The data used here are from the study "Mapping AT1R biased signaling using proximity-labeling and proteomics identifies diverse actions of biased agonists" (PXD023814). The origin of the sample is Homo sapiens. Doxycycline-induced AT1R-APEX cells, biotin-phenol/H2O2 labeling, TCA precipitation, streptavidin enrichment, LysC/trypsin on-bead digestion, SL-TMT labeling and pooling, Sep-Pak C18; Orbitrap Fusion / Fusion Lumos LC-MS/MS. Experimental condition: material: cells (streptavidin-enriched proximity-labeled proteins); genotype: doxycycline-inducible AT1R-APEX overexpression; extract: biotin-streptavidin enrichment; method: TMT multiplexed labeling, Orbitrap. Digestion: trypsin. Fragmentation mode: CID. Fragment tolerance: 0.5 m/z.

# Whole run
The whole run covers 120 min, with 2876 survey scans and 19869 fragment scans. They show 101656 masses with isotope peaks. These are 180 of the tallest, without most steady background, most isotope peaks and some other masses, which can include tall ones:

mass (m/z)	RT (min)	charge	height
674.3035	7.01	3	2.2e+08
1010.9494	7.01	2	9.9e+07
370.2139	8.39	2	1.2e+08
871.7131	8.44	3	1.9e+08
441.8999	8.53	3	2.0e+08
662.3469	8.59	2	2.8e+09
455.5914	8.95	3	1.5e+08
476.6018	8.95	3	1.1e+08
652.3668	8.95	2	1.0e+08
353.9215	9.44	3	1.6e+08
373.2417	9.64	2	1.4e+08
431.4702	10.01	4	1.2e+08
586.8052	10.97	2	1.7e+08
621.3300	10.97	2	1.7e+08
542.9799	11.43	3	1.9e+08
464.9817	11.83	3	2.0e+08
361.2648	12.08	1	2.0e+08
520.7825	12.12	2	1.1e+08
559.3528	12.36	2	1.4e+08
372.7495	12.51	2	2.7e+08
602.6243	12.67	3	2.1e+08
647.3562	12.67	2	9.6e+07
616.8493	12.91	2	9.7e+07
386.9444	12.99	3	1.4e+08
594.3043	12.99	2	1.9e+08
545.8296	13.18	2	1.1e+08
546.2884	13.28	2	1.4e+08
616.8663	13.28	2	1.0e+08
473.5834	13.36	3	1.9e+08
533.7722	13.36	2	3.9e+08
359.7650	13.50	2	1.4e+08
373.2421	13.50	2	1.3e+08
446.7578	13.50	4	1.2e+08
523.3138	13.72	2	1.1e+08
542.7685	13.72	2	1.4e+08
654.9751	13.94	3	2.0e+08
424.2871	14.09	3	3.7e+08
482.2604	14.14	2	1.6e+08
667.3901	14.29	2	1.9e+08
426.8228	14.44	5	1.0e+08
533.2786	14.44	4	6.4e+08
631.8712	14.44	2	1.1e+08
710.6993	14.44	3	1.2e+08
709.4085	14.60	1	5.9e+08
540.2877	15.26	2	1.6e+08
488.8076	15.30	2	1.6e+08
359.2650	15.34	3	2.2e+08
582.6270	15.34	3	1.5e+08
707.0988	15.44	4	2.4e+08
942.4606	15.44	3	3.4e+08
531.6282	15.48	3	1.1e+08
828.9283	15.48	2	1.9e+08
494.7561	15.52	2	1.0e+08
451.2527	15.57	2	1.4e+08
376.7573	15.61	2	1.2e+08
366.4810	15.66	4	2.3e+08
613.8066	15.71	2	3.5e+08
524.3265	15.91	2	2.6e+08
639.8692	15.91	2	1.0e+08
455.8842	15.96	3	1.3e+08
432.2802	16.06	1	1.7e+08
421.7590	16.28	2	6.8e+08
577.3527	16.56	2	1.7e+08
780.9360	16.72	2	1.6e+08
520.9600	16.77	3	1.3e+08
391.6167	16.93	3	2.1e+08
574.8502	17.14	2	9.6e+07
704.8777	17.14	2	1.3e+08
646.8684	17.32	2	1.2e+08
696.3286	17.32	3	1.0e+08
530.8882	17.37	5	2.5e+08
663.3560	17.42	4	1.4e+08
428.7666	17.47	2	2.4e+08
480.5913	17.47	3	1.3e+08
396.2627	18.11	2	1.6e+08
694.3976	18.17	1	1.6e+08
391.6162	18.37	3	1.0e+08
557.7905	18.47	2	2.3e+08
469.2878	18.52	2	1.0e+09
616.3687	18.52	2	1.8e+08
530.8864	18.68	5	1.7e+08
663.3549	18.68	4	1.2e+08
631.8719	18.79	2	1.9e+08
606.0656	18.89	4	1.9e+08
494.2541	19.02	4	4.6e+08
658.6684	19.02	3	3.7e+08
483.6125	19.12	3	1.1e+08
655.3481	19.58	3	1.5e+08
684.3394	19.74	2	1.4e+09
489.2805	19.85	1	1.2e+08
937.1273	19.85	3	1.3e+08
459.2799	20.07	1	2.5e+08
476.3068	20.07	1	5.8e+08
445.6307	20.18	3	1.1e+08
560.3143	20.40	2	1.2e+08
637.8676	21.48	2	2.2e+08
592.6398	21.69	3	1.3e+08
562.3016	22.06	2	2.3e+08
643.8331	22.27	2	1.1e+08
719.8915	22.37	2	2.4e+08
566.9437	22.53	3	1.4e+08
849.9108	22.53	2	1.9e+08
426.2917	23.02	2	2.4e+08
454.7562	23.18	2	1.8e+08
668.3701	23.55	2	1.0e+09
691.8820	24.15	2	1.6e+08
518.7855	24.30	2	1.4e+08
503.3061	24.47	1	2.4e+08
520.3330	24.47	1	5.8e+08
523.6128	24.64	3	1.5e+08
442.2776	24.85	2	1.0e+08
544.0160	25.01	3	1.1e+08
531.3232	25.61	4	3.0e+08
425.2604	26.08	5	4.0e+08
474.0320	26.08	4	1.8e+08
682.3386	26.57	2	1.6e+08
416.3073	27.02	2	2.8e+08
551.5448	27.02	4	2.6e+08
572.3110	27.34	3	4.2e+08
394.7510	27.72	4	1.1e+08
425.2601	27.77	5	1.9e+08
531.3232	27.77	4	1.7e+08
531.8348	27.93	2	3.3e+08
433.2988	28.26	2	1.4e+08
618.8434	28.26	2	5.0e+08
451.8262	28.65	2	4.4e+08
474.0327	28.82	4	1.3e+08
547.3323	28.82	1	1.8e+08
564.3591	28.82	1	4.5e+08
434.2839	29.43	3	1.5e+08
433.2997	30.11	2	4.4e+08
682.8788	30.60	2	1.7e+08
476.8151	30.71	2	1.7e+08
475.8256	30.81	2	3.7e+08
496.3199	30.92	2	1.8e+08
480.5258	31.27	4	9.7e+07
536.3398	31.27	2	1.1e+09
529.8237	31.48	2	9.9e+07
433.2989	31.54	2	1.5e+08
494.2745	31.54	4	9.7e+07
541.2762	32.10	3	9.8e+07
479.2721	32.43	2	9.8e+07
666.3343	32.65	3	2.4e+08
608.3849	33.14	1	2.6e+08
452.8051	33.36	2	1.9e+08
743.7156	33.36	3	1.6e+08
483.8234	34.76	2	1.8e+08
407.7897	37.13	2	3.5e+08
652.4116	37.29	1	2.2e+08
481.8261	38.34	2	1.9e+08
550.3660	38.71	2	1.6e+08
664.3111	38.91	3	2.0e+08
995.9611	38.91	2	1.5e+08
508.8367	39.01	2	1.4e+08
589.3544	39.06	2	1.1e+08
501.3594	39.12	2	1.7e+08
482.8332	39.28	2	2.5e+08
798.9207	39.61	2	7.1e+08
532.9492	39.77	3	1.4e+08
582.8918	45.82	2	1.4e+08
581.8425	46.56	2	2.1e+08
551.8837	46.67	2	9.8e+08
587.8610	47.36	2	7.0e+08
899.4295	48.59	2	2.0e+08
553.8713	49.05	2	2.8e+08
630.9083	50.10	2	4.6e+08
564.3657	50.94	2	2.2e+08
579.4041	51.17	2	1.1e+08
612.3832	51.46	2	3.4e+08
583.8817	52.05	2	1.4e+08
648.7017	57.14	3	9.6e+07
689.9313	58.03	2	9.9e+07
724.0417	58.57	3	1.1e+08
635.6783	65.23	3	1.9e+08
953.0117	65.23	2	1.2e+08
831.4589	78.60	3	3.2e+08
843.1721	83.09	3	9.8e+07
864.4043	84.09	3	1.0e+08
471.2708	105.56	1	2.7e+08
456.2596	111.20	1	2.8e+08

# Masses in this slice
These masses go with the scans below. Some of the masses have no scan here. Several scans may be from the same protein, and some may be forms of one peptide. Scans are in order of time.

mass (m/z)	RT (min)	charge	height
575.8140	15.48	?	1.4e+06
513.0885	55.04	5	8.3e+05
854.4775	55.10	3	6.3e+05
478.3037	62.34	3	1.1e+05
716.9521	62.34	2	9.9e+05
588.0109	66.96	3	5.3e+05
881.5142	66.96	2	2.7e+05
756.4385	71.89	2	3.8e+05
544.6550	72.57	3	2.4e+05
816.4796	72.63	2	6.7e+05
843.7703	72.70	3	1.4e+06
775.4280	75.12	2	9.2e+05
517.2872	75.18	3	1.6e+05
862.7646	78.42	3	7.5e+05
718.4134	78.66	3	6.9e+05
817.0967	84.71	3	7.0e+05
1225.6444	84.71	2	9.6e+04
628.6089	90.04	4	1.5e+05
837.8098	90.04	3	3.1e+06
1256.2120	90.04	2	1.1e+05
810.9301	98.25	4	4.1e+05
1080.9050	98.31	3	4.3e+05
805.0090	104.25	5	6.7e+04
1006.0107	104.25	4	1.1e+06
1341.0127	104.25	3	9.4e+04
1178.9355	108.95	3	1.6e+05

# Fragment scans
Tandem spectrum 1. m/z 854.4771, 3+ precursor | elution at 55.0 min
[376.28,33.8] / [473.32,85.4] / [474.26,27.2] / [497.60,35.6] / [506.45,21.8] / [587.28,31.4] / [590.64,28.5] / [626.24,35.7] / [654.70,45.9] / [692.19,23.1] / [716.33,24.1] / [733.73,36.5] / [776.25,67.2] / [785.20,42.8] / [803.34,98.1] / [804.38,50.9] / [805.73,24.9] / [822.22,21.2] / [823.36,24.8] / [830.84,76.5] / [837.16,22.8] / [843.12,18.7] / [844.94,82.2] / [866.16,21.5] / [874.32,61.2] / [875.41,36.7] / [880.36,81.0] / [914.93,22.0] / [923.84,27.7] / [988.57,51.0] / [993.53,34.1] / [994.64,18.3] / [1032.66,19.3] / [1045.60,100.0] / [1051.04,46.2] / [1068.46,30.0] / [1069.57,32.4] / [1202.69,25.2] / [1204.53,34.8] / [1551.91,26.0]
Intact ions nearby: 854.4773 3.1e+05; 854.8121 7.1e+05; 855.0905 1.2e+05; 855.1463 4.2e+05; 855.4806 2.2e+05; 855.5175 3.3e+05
Candidates:
- [TMT6plex]-RIPVQAVWAGWGHASENPK[TMT6plex] (prob. 0.99)
Identified fragments:
ion	m/z
y5+	803.34
y2+	473.32
b13++	844.94
b14++	880.36
y6+	874.32
y5+ iso1	804.38
b10++	654.70
y12++	785.20
y6+ iso1	875.41
b9++	626.24
b7+	993.53
y1+	376.28
y3+	587.28
y8+	1068.46
b8++	590.64
b15++	923.84
y2+ iso1	474.26
b5+	823.36
y4+	716.33
y11++	692.19
b15-NH3++ or b15-H2O++	914.93
y7++	506.45
b7+ iso1	994.64

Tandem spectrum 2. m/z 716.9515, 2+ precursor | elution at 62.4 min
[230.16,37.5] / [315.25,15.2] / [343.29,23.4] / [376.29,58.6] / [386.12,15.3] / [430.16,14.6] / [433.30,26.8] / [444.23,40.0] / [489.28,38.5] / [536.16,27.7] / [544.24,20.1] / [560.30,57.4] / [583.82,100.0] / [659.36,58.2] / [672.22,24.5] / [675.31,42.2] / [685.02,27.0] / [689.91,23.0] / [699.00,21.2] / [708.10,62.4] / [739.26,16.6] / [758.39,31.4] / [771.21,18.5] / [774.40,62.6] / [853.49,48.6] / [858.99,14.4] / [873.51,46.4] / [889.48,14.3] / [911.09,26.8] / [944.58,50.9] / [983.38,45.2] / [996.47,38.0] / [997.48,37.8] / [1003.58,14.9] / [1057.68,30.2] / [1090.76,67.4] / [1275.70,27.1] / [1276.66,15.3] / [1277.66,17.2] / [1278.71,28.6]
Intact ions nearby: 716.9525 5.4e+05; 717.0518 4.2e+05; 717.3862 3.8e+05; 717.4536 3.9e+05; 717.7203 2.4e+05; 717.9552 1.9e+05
Candidates:
- [TMT6plex]-ISNMVVALK[TMT6plex] (prob. 0.99)
Identified fragments:
ion	m/z
y8+	1090.76
b5+	774.40
prec-H2O++	708.10
y1+	376.29
y4+	659.36
y3+	560.30
b7+	944.58
b6+	873.51
b4+	675.31
y2+	489.28
y5+	758.39
b8+	1057.68
b1+	343.29
b3+	544.24
a1+	315.25
y7+	1003.58
b2+	430.16
y6+	889.48

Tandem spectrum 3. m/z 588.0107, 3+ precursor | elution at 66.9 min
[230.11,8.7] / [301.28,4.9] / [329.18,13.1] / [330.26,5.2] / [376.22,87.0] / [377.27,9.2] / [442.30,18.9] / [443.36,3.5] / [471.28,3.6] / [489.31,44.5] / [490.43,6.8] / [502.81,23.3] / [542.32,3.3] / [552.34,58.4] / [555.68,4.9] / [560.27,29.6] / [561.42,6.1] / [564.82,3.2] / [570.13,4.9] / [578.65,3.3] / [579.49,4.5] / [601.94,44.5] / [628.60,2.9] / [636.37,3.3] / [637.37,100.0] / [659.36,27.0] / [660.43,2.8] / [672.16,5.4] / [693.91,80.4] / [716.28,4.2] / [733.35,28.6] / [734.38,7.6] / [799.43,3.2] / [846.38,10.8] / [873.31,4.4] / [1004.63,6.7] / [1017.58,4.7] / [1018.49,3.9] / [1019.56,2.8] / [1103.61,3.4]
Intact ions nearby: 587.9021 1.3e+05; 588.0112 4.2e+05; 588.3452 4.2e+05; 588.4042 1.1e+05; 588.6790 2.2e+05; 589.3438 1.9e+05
Relative to scan 2, this peptide measures about 329.12 Da heavier. Recurring here: that scan's y1+, y2+, y3+ and y4+. Shifted by that mass: that scan's b1+ to 672.16 (b4+ here), b3+ to 873.31 (b6+ here), b5+ to 1103.61 (b8+ here).
Candidates:
- [TMT6plex]-EEAISNMVVALK[TMT6plex] (prob. 0.99)
Identified fragments:
ion	m/z
b10++	637.37
y1+	376.22
b11++	693.91
b8++	552.34
y2+	489.31
b9++	601.94
y3+	560.27
y4+	659.36
y1+ iso1	377.27
y2+ iso1	490.43
y3+ iso1	561.42
b4+	672.16
b6+	873.31
y2-H2O+	471.28
b8+	1103.61
y3-H2O+	542.32
y4+ iso1	660.43

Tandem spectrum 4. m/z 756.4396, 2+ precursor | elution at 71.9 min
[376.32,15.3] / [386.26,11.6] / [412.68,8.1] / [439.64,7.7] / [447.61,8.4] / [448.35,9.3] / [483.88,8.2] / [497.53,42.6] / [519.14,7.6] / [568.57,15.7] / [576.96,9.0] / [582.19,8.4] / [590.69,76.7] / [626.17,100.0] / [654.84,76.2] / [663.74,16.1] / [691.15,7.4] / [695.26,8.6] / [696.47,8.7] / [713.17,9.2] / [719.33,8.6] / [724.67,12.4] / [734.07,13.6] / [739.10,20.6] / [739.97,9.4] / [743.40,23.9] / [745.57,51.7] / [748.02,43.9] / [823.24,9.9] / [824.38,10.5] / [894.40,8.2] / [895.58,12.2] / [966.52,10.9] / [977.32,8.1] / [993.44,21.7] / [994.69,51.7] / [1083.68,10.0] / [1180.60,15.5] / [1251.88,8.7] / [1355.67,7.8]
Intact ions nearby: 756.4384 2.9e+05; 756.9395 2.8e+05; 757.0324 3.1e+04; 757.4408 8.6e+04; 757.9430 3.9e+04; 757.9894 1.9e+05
Relative to scan 1, this peptide measures about 1049.54 Da lighter. Recurring here: scan 1's b5+, b7+, b8++, b9++ and b10++.
Candidates:
- [TMT6plex]-RIPVQAVWAGW (prob. 0.98)
Identified fragments:
ion	m/z
b9++	626.17
b8++	590.69
b10++	654.84
b7++	497.53
b7+	993.44
b1+	386.26
b5+	823.24
b4+	695.26
b6++	447.61
b6+	894.40
y4+	519.14

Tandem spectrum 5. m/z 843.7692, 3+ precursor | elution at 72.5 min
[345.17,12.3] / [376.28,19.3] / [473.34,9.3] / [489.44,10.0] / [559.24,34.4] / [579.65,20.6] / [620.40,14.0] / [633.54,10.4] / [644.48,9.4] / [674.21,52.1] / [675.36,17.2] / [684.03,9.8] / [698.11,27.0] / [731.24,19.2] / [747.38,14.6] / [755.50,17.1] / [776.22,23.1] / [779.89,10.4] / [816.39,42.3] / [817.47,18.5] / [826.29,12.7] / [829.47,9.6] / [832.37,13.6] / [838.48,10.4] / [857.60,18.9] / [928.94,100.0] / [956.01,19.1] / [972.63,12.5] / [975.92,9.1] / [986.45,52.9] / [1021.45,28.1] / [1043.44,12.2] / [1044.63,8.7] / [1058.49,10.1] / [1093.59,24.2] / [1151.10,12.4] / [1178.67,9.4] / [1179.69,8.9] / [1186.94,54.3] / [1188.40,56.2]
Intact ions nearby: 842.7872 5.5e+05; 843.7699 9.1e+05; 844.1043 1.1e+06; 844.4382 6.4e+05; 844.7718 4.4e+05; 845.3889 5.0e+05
Candidates: unidentified

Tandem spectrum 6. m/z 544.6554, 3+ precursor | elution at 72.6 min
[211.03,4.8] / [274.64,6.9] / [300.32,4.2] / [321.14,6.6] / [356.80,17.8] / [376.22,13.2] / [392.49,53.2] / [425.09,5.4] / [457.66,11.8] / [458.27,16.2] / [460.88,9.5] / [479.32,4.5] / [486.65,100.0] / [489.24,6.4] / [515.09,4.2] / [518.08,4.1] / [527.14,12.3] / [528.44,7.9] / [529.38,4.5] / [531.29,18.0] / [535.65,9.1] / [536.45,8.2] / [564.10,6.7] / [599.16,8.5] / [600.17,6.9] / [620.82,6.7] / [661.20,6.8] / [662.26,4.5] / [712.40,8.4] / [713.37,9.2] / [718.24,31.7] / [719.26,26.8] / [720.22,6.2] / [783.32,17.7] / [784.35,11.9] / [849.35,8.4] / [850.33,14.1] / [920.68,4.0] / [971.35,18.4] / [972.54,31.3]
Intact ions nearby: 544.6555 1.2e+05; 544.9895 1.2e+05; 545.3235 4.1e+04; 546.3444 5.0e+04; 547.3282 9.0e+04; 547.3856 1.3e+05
Candidates:
- [TMT6plex]-QLQIAMGIPLYR (prob. 0.99)
Identified fragments:
ion	m/z
b7++	486.65
y6+	718.24
b7+	971.35
b4++	356.80
b5+	783.32
b6++	457.66
y8++	460.88
b3+	599.16
b4+	712.40
y7+	849.35
y4++	274.64
y5+	661.20
y7++	425.09

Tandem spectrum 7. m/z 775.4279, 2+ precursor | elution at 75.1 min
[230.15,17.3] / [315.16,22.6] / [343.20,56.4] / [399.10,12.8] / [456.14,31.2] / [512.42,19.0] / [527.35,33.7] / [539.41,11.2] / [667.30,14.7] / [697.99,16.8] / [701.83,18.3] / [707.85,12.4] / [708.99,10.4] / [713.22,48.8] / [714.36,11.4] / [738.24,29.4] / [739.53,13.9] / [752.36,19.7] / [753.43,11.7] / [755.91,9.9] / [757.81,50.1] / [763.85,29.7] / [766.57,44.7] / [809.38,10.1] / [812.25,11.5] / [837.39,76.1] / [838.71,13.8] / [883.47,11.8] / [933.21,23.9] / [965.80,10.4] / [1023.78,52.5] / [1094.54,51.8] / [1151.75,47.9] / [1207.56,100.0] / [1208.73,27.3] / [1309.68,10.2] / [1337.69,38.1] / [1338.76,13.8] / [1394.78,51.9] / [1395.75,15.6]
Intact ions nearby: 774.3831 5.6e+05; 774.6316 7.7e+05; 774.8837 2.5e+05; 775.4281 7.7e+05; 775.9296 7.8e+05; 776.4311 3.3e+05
Candidates:
- [TMT6plex]-IPVQAVWAGWGH (prob. 0.99)
Identified fragments:
ion	m/z
y11+	1207.56
b6+	837.39
b1+	343.20
b7+	1023.78
b11+	1394.78
b8+	1094.54
y6+	713.22
b9+	1151.75
prec-H2O++	766.57
b10+	1337.69
y5+	527.35
y4+	456.14
b5+	738.24
y11+ iso1	1208.73
a1+	315.16
b11+ iso1	1395.75
b4+	667.30
b10+ iso1	1338.76
y3+	399.10
y8+	883.47
y7+	812.25
y6+ iso1	714.36
b3+	539.41
a10+	1309.68

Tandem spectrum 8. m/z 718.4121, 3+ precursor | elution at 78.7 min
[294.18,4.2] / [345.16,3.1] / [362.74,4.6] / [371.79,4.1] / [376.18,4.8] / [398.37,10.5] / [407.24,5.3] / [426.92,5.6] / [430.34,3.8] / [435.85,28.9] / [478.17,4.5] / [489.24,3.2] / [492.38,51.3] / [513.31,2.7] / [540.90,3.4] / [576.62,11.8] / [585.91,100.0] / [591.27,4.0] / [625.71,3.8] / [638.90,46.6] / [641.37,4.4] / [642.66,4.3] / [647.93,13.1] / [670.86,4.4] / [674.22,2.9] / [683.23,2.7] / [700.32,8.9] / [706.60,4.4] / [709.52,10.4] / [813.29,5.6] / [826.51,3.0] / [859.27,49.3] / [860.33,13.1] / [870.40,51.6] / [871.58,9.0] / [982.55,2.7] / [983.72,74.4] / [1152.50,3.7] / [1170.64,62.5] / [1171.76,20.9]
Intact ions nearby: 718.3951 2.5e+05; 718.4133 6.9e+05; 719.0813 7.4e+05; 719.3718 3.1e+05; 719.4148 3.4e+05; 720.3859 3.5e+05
Candidates:
- [TMT6plex]-IVAQTAGIPTLPWSGSGLR (prob. 0.99)
Identified fragments:
ion	m/z
y11++	585.91
b8+	983.72
y11+	1170.64
b7+	870.40
b8++	492.38
y8+	859.27
b11-H2O++	638.90
b7++	435.85
y11+ iso1	1171.76
y8+ iso1	860.33
b11++	647.93
y11-H2O++ or y6+	576.62
b7+ iso1	871.58
b6+	813.29
y14++	706.60
b4+	641.37
y13++	670.86
y12++	642.66
b10++	591.27
y8++	430.34
b9++	540.90
y5+	489.24
y3+	345.16
b3+	513.31

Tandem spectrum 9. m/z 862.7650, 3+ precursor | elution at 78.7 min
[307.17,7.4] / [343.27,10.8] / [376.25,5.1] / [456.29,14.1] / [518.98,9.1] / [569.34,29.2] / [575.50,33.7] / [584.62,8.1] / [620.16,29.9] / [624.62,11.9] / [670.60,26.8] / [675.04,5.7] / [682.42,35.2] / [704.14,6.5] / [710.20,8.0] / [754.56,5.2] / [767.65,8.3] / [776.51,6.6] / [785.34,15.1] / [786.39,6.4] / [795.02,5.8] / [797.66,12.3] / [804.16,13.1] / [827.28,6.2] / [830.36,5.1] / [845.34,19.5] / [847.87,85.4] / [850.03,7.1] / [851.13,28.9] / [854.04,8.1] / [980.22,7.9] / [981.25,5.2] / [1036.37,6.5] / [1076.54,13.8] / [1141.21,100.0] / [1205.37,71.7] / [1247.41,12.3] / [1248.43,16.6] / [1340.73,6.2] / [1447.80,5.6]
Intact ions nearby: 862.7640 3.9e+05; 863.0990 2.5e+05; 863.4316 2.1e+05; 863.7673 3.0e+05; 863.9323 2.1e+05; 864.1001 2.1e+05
Candidates:
- [TMT6plex]-IIEEAPATIATPAVFEHMEQC[Carbamidomethyl] (prob. 0.99)
Identified fragments:
ion	m/z
y9++ or b9-H2O++	575.50
b10++	620.16
b11++	670.60
b5+	785.34
b2+	456.29
b18++	1076.54
b14++	804.16
y10+	1247.41
y10++	624.62
b1+	343.27
y12++	710.20
y7+	980.22
y2+	307.17
y5+	704.14
b5+ iso1	786.39
b14-H2O++	795.02
y11++	675.04
b13++	754.56
y7+ iso1	981.25

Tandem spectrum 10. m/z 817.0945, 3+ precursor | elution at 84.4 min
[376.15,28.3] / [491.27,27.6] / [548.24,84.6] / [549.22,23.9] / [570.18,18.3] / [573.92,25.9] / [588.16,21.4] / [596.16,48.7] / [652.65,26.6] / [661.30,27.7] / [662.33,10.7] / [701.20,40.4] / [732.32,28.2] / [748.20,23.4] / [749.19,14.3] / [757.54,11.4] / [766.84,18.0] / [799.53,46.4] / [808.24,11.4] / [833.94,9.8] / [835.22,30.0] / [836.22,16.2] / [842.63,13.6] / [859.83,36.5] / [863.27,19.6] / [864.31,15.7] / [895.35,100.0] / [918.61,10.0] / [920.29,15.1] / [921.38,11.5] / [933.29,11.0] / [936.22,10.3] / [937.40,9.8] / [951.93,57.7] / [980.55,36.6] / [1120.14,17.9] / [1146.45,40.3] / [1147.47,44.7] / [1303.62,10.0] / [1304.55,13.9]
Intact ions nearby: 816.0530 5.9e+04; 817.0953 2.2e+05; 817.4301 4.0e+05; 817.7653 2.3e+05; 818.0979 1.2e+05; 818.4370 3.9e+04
Candidates:
- [TMT6plex]-NGIAFMGPPSQAMWALGDK[TMT6plex] (prob. 0.99)
Identified fragments:
ion	m/z
b15++	895.35
y3+	548.24
b16++	951.93
b12++	701.20
y14++ or b14++	859.83
y1+	376.15
y5+ or b5+	732.32
y4+	661.30
y2+	491.27
y3+ iso1	549.22
b6+	863.27
b13++	766.84
b7+	920.29
y15++	933.29
y4+ iso1	662.33

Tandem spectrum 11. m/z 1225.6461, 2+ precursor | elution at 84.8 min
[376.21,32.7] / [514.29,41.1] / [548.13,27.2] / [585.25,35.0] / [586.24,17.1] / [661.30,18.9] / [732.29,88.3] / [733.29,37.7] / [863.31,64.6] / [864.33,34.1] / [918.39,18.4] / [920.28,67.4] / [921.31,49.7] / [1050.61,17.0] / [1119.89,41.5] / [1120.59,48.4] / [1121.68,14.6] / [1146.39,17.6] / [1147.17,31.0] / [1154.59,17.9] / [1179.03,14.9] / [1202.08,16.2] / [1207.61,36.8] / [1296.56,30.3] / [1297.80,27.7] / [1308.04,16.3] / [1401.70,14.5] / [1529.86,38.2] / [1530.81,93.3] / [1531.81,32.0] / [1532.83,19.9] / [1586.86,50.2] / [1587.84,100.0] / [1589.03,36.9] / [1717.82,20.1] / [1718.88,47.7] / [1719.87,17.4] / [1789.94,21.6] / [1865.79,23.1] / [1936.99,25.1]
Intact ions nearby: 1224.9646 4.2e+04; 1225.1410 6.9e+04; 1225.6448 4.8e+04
Against scan 10, this peptide measures about 1.02 Da heavier. Recurring here: that scan's y1+, y3+ and y4+.
Candidates:
- [TMT6plex]-N[Deamidated]GIAFMGPPSQAMWALGDK[TMT6plex] (prob. 0.60)
- [TMT6plex]-NGIAFMGPPSQAMWALGDK[TMT6plex] isolated at M+1 (prob. 0.25)
- something unlisted (prob. 0.15)
Identified fragments (first sequence):
ion	m/z
y5+	732.29
y13+	1586.86
y8+	1120.59
b14+	1718.88
y12+	1529.86
y1+	376.21
y3+	548.13
b15+	1789.94
y14+	1717.82
y4+	661.30
y6+	918.39
b14+ iso1	1719.87
y8+ iso1	1121.68
b12+	1401.70

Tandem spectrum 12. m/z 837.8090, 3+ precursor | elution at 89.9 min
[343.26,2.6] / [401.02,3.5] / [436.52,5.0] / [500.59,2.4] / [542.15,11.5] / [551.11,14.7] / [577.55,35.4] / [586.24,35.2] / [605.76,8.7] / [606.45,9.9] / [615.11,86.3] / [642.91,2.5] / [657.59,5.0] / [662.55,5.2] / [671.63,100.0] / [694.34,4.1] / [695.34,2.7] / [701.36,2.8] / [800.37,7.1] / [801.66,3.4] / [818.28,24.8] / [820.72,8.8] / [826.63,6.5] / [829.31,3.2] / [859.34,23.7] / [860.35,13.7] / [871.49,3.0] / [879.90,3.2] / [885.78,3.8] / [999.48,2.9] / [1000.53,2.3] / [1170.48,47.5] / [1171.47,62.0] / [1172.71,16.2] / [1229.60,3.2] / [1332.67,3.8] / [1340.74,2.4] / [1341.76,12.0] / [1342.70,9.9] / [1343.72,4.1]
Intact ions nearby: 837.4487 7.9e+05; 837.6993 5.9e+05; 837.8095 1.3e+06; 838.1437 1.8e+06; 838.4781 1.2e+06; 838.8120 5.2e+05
Compared with scan 8, the neutral mass is about 358.19 Da heavier. Shared peaks include that scan's y8+, y11+ and y11++. Moved by the same mass, divided by the ion's charge: scan 8's b3+ to 871.49 (b7+ here), b4+ to 999.48 (b8+ here), b6+ to 1171.47 (b10+ here), b7++ to 615.11 (b11++ here), b8+ to 1341.76 (b12+ here).
Candidates:
- [TMT6plex]-IASSIVAQTAGIPTLPWSGSGLR (prob. 0.90)
Identified fragments:
ion	m/z
b12++	671.63
b11++	615.11
b10+	1171.47
y11+	1170.48
y11++	586.24
b15-H2O++ or b15-NH3++	818.28
y8+	859.34
y8+ iso1	860.35
b12+	1341.76
b12+ iso1	1342.70
y16++	820.72
b11-H2O++	605.76
b6+	800.37
b7+	871.49
b8+	999.48
b5+	701.36
b1+	343.26
y13+	1340.74
b8+ iso1	1000.53

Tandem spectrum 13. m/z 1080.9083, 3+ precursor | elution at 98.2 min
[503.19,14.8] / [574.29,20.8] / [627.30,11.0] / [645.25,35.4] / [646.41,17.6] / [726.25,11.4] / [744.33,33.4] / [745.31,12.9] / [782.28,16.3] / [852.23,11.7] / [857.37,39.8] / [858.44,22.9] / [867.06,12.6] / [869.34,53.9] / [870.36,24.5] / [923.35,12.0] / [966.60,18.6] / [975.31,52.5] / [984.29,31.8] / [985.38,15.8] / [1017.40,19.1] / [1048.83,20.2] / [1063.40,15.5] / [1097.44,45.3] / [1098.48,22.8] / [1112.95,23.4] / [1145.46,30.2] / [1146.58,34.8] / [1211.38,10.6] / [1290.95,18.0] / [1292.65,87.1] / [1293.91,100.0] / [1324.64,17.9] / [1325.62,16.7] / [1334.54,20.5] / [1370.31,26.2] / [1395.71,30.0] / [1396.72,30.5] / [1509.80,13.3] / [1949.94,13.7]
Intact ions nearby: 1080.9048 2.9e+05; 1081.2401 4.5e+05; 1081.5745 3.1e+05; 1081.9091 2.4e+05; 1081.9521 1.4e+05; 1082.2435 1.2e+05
Candidates:
- [TMT6plex]-NITSVLC[Carbamidomethyl]QFPSQQIANILDSHAATLNR (prob. 0.99)
Identified fragments:
ion	m/z
b9+	1292.65
y8+	869.34
y18++	975.31
y10+	1097.44
b6+	857.37
y6+ or b4+	645.25
b5+	744.33
y9+	984.29
y13+ iso1	1396.72
b8+	1145.46
y13+	1395.71
y8+ iso1	870.36
y20++	1112.95
b6+ iso1	858.44
y10+ iso1	1098.48
y5+	574.29
b22++	1334.54
y19++	1048.83
b7+	1017.40
y26+++ or y18-NH3++	966.60
y12+	1324.64
y12+ iso1	1325.62
y7+	782.28
y9+ iso1	985.38
b17-H2O++	1063.40
y4+	503.19
b5+ iso1	745.31
b13++	867.06
b14++	923.35
y8-NH3+	852.23
b5-H2O+	726.25
b4-H2O+	627.30

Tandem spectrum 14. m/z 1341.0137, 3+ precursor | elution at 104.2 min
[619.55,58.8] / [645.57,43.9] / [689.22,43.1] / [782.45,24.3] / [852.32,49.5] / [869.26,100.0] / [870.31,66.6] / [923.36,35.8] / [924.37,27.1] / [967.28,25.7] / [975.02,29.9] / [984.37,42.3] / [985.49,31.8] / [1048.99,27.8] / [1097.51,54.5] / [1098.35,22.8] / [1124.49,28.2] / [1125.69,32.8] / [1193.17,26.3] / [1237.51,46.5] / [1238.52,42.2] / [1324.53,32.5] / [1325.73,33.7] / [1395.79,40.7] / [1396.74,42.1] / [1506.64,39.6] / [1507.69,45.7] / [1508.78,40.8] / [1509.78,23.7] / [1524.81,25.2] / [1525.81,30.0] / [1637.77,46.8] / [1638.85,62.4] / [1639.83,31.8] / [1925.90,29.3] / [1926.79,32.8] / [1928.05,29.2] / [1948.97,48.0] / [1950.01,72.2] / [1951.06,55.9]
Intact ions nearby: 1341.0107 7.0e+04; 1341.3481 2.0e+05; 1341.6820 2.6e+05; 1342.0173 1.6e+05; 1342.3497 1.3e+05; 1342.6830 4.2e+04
Relative to scan 13, this peptide measures about 780.32 Da heavier. The peaks in common include that scan's y7+, y8+, y9+, y10+, y12+, y13+, y18++ and y19++. Shifted by that mass: that scan's b5+ to 1524.81 (b12+ here), b6+ to 1637.77 (b13+ here), b8+ to 1925.90 (b15+ here).
Candidates:
- [TMT6plex]-EMAQYASNITSVLC[Carbamidomethyl]QFPSQQIANILDSHAATLNR (prob. 0.99)
Identified fragments:
ion	m/z
y8+	869.26
y8+ iso1	870.31
y10+	1097.51
b5+	852.32
y18+	1948.97
b13+	1637.77
b9+	1237.51
b12-NH3+	1507.69
b4+	689.22
y9+	984.37
b9+ iso1	1238.52
y13+ iso1	1396.74
y14+	1508.78
y13+	1395.79
y27++ or b12-H2O+	1506.64
b6+	923.36
y12+ iso1	1325.73
b15+ iso1	1926.79
y12+	1324.53
y9+ iso1	985.49
b12+ iso1	1525.81
y18++	975.02
b15+	1925.90
b8+	1124.49
y19++	1048.99
b6+ iso1	924.37
b19++	1193.17
y9-NH3+	967.28
b12+	1524.81
y7+	782.45
y14+ iso1	1509.78
y10+ iso1	1098.35

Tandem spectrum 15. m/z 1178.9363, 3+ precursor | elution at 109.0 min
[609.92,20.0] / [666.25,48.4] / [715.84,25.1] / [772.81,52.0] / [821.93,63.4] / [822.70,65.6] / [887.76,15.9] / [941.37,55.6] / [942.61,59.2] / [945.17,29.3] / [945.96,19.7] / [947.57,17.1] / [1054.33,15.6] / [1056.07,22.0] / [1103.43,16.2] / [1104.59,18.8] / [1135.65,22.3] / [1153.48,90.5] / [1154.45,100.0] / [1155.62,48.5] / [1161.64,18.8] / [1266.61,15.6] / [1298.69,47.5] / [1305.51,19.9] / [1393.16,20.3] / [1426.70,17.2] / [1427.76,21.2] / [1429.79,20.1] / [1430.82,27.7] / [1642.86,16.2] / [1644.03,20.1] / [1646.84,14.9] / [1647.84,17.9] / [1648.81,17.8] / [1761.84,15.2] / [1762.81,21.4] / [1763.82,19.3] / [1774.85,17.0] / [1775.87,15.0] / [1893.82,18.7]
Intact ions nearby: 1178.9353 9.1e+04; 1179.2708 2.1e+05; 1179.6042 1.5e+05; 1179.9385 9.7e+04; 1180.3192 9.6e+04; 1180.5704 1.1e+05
Candidates:
- [TMT6plex]-VFHYVLDN[Deamidated]LVNVMNGYC[Carbamidomethyl]LPDPFFSSK[TMT6plex] (prob. 0.25)
- [TMT6plex]-VFHYVLDNLVNVMN[Deamidated]GYC[Carbamidomethyl]LPDPFFSSK[TMT6plex] (prob. 0.20)
- something unlisted (prob. 0.55)
Identified fragments (first sequence):
ion	m/z
y8+	1153.48
b12++	822.70
y6+	941.37
b11++	772.81
b9++	666.25
b14++	945.17
b10+	1430.82
b10++	715.84
b12+	1644.03
b8++	609.92
y12+ iso1	1647.84
y10+	1426.70
b13+	1774.85
b7+	1103.43
b13++	887.76
y9+	1266.61
b13+ iso1	1775.87
y12+	1646.84

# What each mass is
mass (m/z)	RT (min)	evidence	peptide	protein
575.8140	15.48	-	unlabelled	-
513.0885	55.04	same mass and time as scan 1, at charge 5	[TMT6plex]-RIPVQAVWAGWGHASENPK[TMT6plex]	ACACA (or a close relative)
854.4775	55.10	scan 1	[TMT6plex]-RIPVQAVWAGWGHASENPK[TMT6plex]	ACACA (or a close relative)
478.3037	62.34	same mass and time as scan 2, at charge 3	[TMT6plex]-ISNMVVALK[TMT6plex]	ACACA (or a close relative)
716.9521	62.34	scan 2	[TMT6plex]-ISNMVVALK[TMT6plex]	ACACA (or a close relative)
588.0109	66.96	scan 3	[TMT6plex]-EEAISNMVVALK[TMT6plex]	ACACA (or a close relative)
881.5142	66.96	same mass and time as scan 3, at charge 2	[TMT6plex]-EEAISNMVVALK[TMT6plex]	ACACA (or a close relative)
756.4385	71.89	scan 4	[TMT6plex]-RIPVQAVWAGW	ACACA (or a close relative)
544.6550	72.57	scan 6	[TMT6plex]-QLQIAMGIPLYR	ACACA
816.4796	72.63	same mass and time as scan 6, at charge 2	[TMT6plex]-QLQIAMGIPLYR	ACACA
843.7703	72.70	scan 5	unlabelled	-
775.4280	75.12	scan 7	[TMT6plex]-IPVQAVWAGWGH	ACACA (or a close relative)
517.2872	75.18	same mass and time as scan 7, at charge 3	[TMT6plex]-IPVQAVWAGWGH	ACACA (or a close relative)
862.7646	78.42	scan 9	[TMT6plex]-IIEEAPATIATPAVFEHMEQC[Carbamidomethyl]	ACACA
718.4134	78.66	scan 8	[TMT6plex]-IVAQTAGIPTLPWSGSGLR	ACACA
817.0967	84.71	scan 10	[TMT6plex]-NGIAFMGPPSQAMWALGDK[TMT6plex]	ACACA
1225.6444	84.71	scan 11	[TMT6plex]-N[Deamidated]GIAFMGPPSQAMWALGDK[TMT6plex] (uncertain)	ACACA
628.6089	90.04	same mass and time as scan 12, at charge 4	[TMT6plex]-IASSIVAQTAGIPTLPWSGSGLR	ACACA
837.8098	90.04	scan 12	[TMT6plex]-IASSIVAQTAGIPTLPWSGSGLR	ACACA
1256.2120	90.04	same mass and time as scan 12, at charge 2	[TMT6plex]-IASSIVAQTAGIPTLPWSGSGLR	ACACA
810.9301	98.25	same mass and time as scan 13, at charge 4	[TMT6plex]-NITSVLC[Carbamidomethyl]QFPSQQIANILDSHAATLNR	ACACA
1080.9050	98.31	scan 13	[TMT6plex]-NITSVLC[Carbamidomethyl]QFPSQQIANILDSHAATLNR	ACACA
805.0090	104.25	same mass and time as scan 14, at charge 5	[TMT6plex]-EMAQYASNITSVLC[Carbamidomethyl]QFPSQQIANILDSHAATLNR	ACACA
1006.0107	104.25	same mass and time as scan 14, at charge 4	[TMT6plex]-EMAQYASNITSVLC[Carbamidomethyl]QFPSQQIANILDSHAATLNR	ACACA
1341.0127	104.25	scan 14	[TMT6plex]-EMAQYASNITSVLC[Carbamidomethyl]QFPSQQIANILDSHAATLNR	ACACA
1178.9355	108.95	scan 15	[TMT6plex]-VFHYVLDN[Deamidated]LVNVMNGYC[Carbamidomethyl]LPDPFFSSK[TMT6plex] (only a guess)	ACACA, if the peptide is right

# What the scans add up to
- Scans 1, 2, 3, 4, 6, 7, 8, 9, 10, 11, 12, 13 and 14: 12 peptides of Acetyl-CoA carboxylase 1 (ACACA, Q13085). These scans cover residues 199-217, 225-266, 387-407, 461-472, 568-579 and 921-954 of its 2346 residues. 5 of the peptides could also come from a close relative. Scan 15 may belong here too.